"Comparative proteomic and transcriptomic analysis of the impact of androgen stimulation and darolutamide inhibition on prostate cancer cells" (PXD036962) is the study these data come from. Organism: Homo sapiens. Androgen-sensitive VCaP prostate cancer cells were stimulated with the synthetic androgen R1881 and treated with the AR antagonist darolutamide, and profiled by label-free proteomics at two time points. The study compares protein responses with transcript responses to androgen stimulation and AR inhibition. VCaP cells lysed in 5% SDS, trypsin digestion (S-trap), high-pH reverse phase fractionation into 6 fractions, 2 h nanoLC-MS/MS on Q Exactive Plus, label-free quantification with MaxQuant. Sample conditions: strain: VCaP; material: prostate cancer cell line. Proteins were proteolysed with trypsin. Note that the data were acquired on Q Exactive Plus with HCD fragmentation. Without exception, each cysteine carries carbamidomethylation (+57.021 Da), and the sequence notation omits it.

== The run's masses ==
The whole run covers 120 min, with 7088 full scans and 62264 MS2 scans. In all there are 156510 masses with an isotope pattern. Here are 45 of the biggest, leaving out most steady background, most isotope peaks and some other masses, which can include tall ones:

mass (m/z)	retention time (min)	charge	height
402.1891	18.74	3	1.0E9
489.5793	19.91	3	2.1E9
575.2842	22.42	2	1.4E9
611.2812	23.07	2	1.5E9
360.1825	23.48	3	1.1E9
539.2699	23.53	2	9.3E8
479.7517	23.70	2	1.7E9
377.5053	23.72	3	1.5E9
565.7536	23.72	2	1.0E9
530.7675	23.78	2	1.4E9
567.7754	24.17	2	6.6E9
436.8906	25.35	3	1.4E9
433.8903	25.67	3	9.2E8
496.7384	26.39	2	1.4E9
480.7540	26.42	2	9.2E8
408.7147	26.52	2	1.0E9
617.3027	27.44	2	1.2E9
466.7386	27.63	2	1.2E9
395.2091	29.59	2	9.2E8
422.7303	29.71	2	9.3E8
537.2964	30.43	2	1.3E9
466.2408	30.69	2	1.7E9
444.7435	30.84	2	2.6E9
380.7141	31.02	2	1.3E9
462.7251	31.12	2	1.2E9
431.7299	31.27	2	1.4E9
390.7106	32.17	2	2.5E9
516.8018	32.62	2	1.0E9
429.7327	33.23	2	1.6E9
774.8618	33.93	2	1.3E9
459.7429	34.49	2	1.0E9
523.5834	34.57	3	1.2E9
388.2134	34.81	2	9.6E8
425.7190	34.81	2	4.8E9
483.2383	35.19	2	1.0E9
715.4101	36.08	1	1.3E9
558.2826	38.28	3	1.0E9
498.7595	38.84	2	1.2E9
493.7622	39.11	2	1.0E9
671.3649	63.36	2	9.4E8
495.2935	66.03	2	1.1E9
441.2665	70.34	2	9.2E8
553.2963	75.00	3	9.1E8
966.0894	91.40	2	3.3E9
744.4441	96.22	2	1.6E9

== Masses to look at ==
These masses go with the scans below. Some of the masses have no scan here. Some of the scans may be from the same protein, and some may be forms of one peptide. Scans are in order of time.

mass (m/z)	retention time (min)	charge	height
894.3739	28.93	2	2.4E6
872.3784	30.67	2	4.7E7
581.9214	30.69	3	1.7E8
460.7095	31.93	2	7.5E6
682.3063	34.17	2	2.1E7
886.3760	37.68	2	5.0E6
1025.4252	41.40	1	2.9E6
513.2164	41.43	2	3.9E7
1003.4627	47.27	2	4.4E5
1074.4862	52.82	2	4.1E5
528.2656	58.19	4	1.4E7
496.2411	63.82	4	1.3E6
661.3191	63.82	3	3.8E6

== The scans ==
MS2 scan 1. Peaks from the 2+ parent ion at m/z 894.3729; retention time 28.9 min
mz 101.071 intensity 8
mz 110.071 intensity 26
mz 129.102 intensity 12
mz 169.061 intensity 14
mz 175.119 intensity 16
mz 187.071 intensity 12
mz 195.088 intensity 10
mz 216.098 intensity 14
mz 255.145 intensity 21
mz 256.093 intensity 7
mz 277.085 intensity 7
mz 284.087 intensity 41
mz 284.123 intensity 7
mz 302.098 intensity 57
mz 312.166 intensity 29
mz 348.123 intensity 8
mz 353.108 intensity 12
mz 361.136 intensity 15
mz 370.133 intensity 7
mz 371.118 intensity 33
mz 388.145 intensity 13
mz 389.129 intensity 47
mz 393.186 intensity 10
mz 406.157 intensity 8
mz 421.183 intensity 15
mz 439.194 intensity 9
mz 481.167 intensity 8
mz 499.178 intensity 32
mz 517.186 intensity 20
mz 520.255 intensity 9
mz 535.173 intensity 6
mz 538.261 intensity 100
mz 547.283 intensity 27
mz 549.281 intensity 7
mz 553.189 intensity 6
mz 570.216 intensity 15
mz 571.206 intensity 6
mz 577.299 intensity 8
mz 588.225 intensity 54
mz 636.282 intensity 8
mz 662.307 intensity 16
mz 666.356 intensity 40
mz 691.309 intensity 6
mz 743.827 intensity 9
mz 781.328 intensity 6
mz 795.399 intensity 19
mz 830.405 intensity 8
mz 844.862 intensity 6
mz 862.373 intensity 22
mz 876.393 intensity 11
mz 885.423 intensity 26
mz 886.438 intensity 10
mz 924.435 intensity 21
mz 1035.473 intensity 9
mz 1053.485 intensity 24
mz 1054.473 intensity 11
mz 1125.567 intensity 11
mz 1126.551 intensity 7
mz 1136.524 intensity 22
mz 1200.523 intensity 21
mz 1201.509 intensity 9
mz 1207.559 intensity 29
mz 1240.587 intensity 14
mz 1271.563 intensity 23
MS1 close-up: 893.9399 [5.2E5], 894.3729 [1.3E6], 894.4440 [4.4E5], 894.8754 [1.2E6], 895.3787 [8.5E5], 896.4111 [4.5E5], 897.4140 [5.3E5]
Peak assignments: 255.145 = y2 +HV, 312.166 = y3 +G, 538.261 = y5 +PE, 666.356 = y6 +K, 795.399 = y7 +E, 924.435 = y8 +E, 1053.485 = y9 +E, 1200.523 = y10 +M(ox), 1271.563 = y11 +A, 636.282 = y11++, 743.827 = y13++ +SQ, 187.071 = b2 +(fo)-GT, 302.098 = b3 +D, 389.129 = b4 +S, 517.186 = b5 +Q, 588.225 = b6 +A, 520.255 = y5-H2O, 1035.473 = y9-H2O, 1136.524 = y10-CH4SO, 1207.559 = y11-CH4SO, 691.309 = y12-H2O++, 169.061 = b2-H2O, 284.087 = b3-H2O, 371.118 = b4-H2O, 499.178 = b5-H2O, 570.216 = b6-H2O, 361.136 = a4, 862.373 = precursor-CH4SO++, 195.088 = int GH, 216.098 = int SQ, 277.085 = int M(ox)E, 284.123 = int PEG, 348.123 = int AM(ox)E, 421.183 = int PEGH, 535.173 = int M(ox)EEE, 101.071 = Q immonium, 110.071 = H immonium
Plausible peptides:
1. (fo)-GTDSQAM(ox)EEEKPEGHV [0.90]

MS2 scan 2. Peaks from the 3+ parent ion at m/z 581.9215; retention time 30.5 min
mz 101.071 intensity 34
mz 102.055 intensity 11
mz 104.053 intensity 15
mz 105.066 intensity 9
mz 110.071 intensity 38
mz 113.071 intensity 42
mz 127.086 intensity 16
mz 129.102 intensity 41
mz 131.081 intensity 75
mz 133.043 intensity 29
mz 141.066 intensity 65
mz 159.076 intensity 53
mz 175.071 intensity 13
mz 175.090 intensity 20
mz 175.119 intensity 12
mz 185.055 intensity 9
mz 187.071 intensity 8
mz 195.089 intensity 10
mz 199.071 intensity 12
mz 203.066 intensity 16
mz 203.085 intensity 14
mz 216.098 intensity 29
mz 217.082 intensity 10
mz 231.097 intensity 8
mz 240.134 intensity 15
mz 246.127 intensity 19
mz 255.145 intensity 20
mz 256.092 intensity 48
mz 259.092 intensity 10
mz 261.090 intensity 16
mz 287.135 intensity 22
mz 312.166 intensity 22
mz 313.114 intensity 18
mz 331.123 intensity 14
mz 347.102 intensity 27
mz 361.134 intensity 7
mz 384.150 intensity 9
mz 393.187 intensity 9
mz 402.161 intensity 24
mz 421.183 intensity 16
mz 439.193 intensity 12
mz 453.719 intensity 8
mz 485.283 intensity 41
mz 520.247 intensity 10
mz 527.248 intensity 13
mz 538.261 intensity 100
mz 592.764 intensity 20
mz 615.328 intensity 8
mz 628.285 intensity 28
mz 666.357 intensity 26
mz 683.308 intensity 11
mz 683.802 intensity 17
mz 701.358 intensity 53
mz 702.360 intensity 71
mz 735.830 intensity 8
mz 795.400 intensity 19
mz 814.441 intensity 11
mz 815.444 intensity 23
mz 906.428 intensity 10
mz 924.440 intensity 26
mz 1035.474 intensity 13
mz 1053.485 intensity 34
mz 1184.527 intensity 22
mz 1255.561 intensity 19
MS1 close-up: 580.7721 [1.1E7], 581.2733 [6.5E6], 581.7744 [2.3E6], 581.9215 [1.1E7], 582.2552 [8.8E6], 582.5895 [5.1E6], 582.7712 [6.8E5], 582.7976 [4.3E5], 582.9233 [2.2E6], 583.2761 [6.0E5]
Compared with scan 1, the neutral mass is about 43.99 Da lighter. Recurring here: that scan's y2, y3, y5, y6, y7, y8 and y9.
Peak assignments: 255.145 = y2 +HV, 312.166 = y3 +G, 538.261 = y5 +PE, 666.357 = y6 +K, 795.400 = y7 +E, 924.440 = y8 +E, 1053.485 = y9 +E, 527.248 = y9++, 1184.527 = y10 +M, 592.764 = y10++, 1255.561 = y11 +A, 628.285 = y11++, 735.830 = y13++ +SQ, 159.076 = b2 +GT, 361.134 = b4 +DS, 520.247 = y5-H2O, 906.428 = y8-H2O, 453.719 = y8-H2O++, 1035.474 = y9-H2O, 683.308 = y12-H2O++, 683.802 = y12-NH3++, 141.066 = b2-H2O, 256.092 = b3-H2O, 131.081 = a2, 175.071 = int DS-CO, 175.090 = int AM-CO, 185.055 = int DS-H2O, 187.071 = int EG, 195.089 = int GH, 199.071 = int TD-H2O, 203.066 = int DS, 203.085 = int AM, 216.098 = int SQ, 217.082 = int TD, 231.097 = int EE-CO, 259.092 = int EE, 261.090 = int ME, 287.135 = int SQA, 313.114 = int DSQ-H2O, 331.123 = int DSQ, 402.161 = int DSQA, 421.183 = int PEGH, 101.071 = Q immonium, 102.055 = E immonium, 104.053 = M immonium, 110.071 = H immonium
Plausible peptides:
1. GTDSQAMEEEKPEGHV [0.99]

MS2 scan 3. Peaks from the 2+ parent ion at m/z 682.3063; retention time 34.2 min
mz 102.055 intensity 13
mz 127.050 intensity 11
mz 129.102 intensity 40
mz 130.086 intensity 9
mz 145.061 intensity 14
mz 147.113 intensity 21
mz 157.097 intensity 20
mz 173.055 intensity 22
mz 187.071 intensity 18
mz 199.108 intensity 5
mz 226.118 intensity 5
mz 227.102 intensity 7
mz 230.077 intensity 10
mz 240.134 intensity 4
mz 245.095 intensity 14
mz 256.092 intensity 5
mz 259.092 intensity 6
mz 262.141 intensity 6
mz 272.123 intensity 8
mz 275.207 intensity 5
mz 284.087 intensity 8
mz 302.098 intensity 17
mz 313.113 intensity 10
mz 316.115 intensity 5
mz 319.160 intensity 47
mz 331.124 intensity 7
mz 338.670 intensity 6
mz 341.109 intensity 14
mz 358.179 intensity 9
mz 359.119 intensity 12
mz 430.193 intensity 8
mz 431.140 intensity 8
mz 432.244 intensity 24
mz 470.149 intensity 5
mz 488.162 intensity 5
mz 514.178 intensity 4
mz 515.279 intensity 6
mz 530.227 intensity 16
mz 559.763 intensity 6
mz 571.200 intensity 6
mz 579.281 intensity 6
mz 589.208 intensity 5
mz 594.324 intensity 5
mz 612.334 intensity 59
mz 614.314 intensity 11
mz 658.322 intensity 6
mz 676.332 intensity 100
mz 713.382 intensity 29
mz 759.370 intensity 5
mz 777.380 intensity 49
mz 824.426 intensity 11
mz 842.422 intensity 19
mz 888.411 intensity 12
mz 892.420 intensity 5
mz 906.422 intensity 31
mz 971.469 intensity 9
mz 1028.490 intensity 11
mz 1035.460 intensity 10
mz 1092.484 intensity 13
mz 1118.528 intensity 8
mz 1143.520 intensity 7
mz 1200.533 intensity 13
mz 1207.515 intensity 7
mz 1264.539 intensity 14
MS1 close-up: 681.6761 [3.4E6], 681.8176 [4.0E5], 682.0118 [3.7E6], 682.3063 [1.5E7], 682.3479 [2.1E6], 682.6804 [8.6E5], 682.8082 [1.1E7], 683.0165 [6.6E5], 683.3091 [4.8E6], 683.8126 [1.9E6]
Peak assignments: 147.113 = y1 +K, 262.141 = y2 +D, 319.160 = y3 +G, 432.244 = y4 +I, 579.281 = y5 +M(ox), 676.332 = y6 +P, 338.670 = y6++, 777.380 = y7 +T, 906.422 = y8 +E, 1035.460 = y9 +E, 1092.484 = y10 +G, 1207.515 = y11 +N(deam), 1264.539 = y12 +G, 157.097 = b2 +VG, 272.123 = b3 +N(deam), 130.086 = y1-NH3, 515.279 = y5-CH4SO, 612.334 = y6-CH4SO, 658.322 = y6-H2O, 713.382 = y7-CH4SO, 759.370 = y7-H2O, 842.422 = y8-CH4SO, 888.411 = y8-H2O, 971.469 = y9-CH4SO, 1028.490 = y10-CH4SO, 1143.520 = y11-CH4SO, 1200.533 = y12-CH4SO, 129.102 = a2, 145.061 = int GN(deam)-CO, 173.055 = int GN(deam), 187.071 = int GE, 199.108 = int TP, 230.077 = int GN(deam)G, 245.095 = int PM(ox), 259.092 = int EE, 284.087 = int N(deam)GE-H2O, 302.098 = int N(deam)GE, 316.115 = int GEE, 358.179 = int PM(ox)I, 359.119 = int GN(deam)GE, 431.140 = int N(deam)GEE, 530.227 = int PM(ox)IGD, 102.055 = E immonium
Plausible peptides:
1. VGN(deam)GEETPM(ox)IGDK [0.99]

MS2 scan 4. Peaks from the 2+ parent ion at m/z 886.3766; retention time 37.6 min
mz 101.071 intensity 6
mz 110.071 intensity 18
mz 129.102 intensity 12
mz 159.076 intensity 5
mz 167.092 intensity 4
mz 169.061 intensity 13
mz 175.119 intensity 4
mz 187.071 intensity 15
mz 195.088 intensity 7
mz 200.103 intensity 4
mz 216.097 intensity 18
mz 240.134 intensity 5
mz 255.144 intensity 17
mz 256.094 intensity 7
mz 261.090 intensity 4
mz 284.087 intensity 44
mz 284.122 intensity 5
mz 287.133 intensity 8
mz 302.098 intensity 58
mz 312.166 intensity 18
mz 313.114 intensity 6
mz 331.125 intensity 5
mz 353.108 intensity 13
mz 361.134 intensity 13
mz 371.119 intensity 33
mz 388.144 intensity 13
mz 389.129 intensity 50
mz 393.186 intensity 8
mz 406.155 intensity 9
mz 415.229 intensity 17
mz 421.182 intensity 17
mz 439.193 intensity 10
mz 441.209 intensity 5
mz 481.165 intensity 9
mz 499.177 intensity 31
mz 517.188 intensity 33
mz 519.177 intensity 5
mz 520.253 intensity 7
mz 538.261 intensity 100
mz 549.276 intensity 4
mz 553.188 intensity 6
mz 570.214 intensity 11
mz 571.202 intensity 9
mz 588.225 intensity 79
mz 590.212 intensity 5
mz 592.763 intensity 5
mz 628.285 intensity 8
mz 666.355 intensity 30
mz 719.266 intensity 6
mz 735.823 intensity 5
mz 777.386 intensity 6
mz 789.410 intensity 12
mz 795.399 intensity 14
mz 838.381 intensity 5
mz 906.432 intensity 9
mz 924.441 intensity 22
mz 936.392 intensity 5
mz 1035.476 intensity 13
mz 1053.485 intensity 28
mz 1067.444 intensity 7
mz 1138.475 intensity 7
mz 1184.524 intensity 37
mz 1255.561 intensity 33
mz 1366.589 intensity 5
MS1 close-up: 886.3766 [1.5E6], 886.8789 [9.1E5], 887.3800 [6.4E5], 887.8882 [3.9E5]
Relative to scan 1, the neutral mass is about 15.99 Da lighter. Shared peaks include scan 1's b6, y2, y3, y5, y6, y7, y8 and y9. Moved by the same mass, divided by the ion's charge: scan 1's y10 to 1184.524, y11 to 1255.561, y11++ to 628.285, y13++ to 735.823.
Peak assignments: 255.144 = y2 +HV, 312.166 = y3 +G, 441.209 = y4 +E, 538.261 = y5 +P, 666.355 = y6 +K, 795.399 = y7 +E, 924.441 = y8 +E, 1053.485 = y9 +E, 1184.524 = y10 +M, 592.763 = y10++, 1255.561 = y11 +A, 628.285 = y11++, 735.823 = y13++ +SQ, 187.071 = b2 +(fo)-GT, 302.098 = b3 +D, 389.129 = b4 +S, 517.188 = b5 +Q, 588.225 = b6 +A, 719.266 = b7 +M, 520.253 = y5-H2O, 777.386 = y7-H2O, 906.432 = y8-H2O, 1035.476 = y9-H2O, 1366.589 = y12-NH3, 169.061 = b2-H2O, 284.087 = b3-H2O, 371.119 = b4-H2O, 499.177 = b5-H2O, 570.214 = b6-H2O, 571.202 = b6-NH3, 159.076 = a2, 361.134 = a4, 167.092 = int GH-CO, 195.088 = int GH, 200.103 = int QA, 216.097 = int SQ, 261.090 = int ME, 284.122 = int PEG, 287.133 = int SQA, 313.114 = int DSQ-H2O, 331.125 = int DSQ, 421.182 = int PEGH, 519.177 = int MEEE, 101.071 = Q immonium, 110.071 = H immonium
Plausible peptides:
1. (fo)-GTDSQAMEEEKPEGHV [0.90]

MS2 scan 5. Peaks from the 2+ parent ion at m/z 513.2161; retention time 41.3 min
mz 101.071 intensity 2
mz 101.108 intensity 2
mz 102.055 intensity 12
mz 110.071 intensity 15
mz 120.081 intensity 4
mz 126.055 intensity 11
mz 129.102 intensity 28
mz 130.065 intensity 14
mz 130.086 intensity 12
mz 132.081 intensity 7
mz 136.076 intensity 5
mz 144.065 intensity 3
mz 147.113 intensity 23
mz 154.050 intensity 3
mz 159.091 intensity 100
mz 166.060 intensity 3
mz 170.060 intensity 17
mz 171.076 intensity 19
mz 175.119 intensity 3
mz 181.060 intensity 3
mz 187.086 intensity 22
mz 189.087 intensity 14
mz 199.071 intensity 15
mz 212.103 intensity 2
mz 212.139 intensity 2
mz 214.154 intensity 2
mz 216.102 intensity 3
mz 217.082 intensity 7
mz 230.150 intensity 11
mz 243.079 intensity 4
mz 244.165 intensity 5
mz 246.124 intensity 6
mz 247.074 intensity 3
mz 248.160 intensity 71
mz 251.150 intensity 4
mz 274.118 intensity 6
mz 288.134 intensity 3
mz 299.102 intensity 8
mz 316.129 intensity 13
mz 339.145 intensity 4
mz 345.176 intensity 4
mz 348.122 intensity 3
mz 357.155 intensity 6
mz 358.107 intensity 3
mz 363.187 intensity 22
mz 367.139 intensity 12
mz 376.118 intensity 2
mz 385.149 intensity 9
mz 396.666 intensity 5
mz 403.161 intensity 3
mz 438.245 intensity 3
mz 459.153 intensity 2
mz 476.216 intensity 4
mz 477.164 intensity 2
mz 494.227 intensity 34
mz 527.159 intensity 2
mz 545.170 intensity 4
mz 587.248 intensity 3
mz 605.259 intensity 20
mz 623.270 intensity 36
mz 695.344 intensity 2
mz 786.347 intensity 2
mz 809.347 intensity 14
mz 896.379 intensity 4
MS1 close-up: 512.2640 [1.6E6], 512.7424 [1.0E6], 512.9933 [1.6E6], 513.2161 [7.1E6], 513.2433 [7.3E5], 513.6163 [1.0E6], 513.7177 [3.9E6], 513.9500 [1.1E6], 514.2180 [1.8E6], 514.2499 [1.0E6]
Peak assignments: 147.113 = y1 +K, 248.160 = y2 +T, 363.187 = y3 +D, 494.227 = y4 +M, 623.270 = y5 +E, 809.347 = y6 +W, 896.379 = y7 +S, 217.082 = b2 +ES, 403.161 = b3 +W, 129.102 = y1-H2O, 130.086 = y1-NH3, 230.150 = y2-H2O, 345.176 = y3-H2O, 476.216 = y4-H2O, 605.259 = y5-H2O, 396.666 = y6-NH3++, 199.071 = b2-H2O, 385.149 = b3-H2O, 102.055 = a1, 189.087 = a2, 246.124 = int SW-CO, 247.074 = int MD, 274.118 = int SW, 288.134 = int WE-CO, 316.129 = int WE, 348.122 = int MDT, 358.107 = int EMD-H2O, 376.118 = int EMD, 477.164 = int EMDT, 101.108 = K immonium, 159.091 = W immonium
Plausible peptides:
1. ESWEMDTK [0.99]

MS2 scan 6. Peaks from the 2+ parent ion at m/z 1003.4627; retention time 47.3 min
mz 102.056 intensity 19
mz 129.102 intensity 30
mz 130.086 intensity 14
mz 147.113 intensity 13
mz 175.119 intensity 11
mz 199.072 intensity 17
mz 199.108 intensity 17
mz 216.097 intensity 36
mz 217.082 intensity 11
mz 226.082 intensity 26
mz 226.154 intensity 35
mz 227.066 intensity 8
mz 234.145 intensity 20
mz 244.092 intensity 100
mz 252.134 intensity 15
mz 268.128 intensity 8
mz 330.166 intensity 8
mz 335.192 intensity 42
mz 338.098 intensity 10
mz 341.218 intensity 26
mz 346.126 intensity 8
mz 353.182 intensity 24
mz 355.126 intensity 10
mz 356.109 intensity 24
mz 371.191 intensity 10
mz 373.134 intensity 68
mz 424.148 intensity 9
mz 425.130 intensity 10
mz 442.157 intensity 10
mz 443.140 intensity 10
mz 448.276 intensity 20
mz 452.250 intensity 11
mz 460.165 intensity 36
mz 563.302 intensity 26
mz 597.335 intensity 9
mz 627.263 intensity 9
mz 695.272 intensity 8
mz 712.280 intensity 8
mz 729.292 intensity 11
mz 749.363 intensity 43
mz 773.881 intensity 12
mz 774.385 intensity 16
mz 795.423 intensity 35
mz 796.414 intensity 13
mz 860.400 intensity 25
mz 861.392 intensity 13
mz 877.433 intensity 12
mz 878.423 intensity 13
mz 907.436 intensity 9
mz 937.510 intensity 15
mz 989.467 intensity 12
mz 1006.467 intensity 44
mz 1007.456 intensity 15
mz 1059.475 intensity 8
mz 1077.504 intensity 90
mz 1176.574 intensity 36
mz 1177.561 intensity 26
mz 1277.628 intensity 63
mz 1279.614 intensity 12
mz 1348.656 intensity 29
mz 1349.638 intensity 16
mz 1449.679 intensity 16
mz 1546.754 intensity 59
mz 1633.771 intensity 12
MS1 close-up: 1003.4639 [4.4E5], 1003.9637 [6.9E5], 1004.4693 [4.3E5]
Peak assignments: 147.113 = y1 +K, 234.145 = y2 +S, 335.192 = y3 +T, 448.276 = y4 +I, 563.302 = y5 +D, 749.363 = y7 +GE, 877.433 = y8 +Q, 1006.467 = y9 +E, 1077.504 = y10 +A, 1176.574 = y11 +V, 1277.628 = y12 +T, 1348.656 = y13 +A, 1546.754 = y15 +PT, 773.881 = y15++, 1633.771 = y16 +S, 244.092 = b2 +NE, 373.134 = b3 +E, 460.165 = b4 +S, 129.102 = y1-H2O, 130.086 = y1-NH3, 860.400 = y8-NH3, 226.082 = b2-H2O, 227.066 = b2-NH3, 355.126 = b3-H2O, 356.109 = b3-NH3, 442.157 = b4-H2O, 443.140 = b4-NH3, 712.280 = b7-NH3, 216.097 = a2, 199.072 = int ES-H2O, 199.108 = int PT, 217.082 = int ES, 330.166 = int DIT, 346.126 = int EES, 371.191 = int PTAT, 102.056 = E immonium, 774.385 = y15++ isotope
Plausible peptides:
1. NEESPTATVAEQGEDITSK [0.99]

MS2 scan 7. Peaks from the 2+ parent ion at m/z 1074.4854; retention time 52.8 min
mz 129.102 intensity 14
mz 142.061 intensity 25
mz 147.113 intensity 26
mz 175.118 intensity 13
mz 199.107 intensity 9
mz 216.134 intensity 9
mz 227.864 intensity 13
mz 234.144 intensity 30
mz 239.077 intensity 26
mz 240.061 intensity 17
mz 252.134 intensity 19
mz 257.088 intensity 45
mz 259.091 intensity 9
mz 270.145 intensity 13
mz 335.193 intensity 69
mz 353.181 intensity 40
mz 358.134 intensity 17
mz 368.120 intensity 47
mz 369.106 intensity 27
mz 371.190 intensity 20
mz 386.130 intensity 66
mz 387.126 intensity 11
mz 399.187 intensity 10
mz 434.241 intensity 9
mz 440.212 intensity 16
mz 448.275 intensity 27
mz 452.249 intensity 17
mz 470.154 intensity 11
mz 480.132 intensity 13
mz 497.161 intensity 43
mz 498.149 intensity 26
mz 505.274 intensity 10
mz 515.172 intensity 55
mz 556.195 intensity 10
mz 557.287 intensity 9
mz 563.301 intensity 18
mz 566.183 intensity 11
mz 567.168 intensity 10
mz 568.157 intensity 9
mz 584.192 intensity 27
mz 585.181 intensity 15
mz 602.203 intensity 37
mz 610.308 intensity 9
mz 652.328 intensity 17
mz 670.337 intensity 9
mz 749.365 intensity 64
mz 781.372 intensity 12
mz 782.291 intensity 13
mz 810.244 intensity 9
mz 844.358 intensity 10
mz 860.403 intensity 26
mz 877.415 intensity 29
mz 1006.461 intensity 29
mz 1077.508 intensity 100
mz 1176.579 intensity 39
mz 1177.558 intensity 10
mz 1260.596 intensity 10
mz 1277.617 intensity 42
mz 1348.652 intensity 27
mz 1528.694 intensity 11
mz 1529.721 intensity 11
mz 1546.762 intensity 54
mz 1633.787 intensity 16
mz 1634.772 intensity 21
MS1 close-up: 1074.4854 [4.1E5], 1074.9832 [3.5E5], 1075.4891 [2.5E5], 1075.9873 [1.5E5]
Peak assignments: none made
Plausible peptides: unassigned

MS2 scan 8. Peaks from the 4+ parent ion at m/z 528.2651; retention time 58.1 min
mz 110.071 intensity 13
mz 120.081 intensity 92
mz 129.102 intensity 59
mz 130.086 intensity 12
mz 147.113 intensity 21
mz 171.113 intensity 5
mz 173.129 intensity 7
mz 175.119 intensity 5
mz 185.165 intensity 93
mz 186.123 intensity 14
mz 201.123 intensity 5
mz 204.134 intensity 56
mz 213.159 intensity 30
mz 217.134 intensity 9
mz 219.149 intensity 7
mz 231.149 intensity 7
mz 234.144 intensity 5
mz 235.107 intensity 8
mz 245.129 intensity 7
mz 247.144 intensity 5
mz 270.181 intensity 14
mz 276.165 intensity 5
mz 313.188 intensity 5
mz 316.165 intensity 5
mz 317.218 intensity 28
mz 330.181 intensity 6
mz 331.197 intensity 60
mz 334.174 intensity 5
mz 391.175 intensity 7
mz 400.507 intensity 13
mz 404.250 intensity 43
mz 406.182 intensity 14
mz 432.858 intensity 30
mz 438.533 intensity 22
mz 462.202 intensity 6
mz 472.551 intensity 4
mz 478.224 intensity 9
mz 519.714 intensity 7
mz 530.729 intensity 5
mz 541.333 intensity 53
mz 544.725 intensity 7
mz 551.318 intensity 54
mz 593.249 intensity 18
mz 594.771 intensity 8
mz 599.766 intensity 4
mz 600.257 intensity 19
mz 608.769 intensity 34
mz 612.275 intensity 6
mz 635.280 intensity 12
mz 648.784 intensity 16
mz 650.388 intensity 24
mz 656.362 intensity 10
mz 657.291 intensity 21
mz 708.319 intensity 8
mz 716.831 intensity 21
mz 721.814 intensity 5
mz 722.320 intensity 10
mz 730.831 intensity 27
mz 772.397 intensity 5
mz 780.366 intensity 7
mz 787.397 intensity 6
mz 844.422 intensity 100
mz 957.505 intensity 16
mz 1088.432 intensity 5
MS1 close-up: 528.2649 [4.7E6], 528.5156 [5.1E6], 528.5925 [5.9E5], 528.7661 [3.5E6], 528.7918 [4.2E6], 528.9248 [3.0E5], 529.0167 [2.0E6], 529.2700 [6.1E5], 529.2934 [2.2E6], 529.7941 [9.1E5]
Peak assignments: 147.113 = y1 +K, 204.134 = y2 +G, 317.218 = y3 +L, 404.250 = y4 +S, 551.318 = y5 +F, 276.165 = y5++, 650.388 = y6 +V, 478.224 = b4, 608.769 = b10++, 406.182 = b10+++, 657.291 = b11++ +P, 438.533 = b11+++, 730.831 = b12++ +F, 780.366 = b13++ +V, 129.102 = y1-H2O, 130.086 = y1-NH3, 186.123 = y2-H2O, 599.766 = b10-H2O++, 600.257 = b10-NH3++, 648.784 = b11-NH3++, 722.320 = b12-NH3++, 171.113 = int LG, 173.129 = int SL-CO, 201.123 = int SL, 217.134 = int PF-CO, 219.149 = int FV-CO, 235.107 = int FS, 245.129 = int PF, 247.144 = int FV, 316.165 = int VFS-H2O, 334.174 = int VFS, 110.071 = H immonium, 120.081 = F immonium
Plausible peptides:
1. KFDSSHDRNEPFVFSLGK [0.99]

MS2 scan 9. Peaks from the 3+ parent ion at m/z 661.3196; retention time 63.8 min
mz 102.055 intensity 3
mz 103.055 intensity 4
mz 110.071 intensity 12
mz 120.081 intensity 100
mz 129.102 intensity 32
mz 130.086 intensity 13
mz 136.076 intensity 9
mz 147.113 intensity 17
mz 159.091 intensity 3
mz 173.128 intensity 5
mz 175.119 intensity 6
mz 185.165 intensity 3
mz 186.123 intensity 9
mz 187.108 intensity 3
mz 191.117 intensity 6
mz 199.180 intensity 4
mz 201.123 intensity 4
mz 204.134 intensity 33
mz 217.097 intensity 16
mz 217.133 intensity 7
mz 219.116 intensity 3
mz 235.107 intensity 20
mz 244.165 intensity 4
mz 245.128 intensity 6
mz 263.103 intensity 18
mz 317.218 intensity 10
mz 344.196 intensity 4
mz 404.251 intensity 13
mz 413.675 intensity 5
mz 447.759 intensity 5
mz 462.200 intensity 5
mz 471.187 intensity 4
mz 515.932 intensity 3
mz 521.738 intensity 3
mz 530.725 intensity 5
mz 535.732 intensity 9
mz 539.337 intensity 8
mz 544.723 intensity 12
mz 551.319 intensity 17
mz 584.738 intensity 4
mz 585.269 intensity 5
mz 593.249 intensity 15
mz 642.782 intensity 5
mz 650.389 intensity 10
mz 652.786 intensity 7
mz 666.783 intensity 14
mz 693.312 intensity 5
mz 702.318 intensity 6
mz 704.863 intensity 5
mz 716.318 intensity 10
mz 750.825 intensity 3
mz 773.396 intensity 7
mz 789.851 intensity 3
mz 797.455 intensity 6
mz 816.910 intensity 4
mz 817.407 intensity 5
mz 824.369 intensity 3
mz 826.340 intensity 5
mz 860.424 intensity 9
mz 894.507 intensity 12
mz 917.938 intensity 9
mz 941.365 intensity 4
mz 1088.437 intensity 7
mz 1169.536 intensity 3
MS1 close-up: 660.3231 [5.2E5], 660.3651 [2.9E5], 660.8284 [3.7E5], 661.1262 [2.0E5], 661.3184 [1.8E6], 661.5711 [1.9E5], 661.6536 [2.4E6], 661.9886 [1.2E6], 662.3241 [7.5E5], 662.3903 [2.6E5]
Against scan 8, this peptide measures about 128.09 Da lighter. Recurring here: that scan's y1, y2, y3, y4, y5 and y6. Moved by the same mass, divided by the ion's charge: that scan's b10++ to 544.723 (b9++ here), b11++ to 593.249 (b10++ here), b12++ to 666.783 (b11++ here), b13++ to 716.318 (b12++ here).
Peak assignments: 147.113 = y1 +K, 204.134 = y2 +G, 317.218 = y3 +L, 404.251 = y4 +S, 551.319 = y5 +F, 650.389 = y6 +V, 797.455 = y7 +F, 894.507 = y8 +P, 447.759 = y8++, 704.863 = y12++, 773.396 = y13++ +H, 816.910 = y14++ +S, 860.424 = y15++ +S, 917.938 = y16++ +D, 263.103 = b2 +FD, 1088.437 = b9, 544.723 = b9++, 593.249 = b10++ +P, 666.783 = b11++ +F, 716.318 = b12++ +V, 789.851 = b13++ +F, 129.102 = y1-H2O, 130.086 = y1-NH3, 186.123 = y2-H2O, 187.108 = y2-NH3, 584.738 = b10-NH3++, 824.369 = b14-H2O++, 235.107 = a2, 173.128 = int SL-CO, 201.123 = int SL, 217.133 = int PF-CO, 245.128 = int PF, 344.196 = int PFV, 102.055 = E immonium, 110.071 = H immonium, 120.081 = F immonium, 817.407 = y14++ isotope
Plausible peptides:
1. FDSSHDRNEPFVFSLGK [0.99]

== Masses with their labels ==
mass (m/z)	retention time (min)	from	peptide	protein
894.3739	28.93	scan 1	(fo)-GTDSQAM(ox)EEEKPEGHV	FKBP5
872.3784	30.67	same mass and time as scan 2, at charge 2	GTDSQAMEEEKPEGHV	FKBP5
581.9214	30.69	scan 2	GTDSQAMEEEKPEGHV	FKBP5
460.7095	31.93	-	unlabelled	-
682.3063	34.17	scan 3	VGN(deam)GEETPM(ox)IGDK	FKBP5
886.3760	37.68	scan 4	(fo)-GTDSQAMEEEKPEGHV	FKBP5
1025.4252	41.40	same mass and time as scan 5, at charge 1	ESWEMDTK	FKBP5
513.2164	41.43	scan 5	ESWEMDTK	FKBP5
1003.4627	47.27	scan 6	NEESPTATVAEQGEDITSK	FKBP5
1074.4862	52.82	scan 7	unlabelled	-
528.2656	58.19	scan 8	KFDSSHDRNEPFVFSLGK	FKBP5
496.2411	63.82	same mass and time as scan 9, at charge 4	FDSSHDRNEPFVFSLGK	FKBP5
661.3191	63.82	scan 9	FDSSHDRNEPFVFSLGK	FKBP5

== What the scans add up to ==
- Scans 1, 2, 3, 4, 5, 6, 8 and 9: 6 peptides of Peptidyl-prolyl cis-trans isomerase FKBP5 (FKBP5, Q13451). These scans cover residues 10-28, 40-52, 66-83, 255-262 and 442-457 of its 457 residues.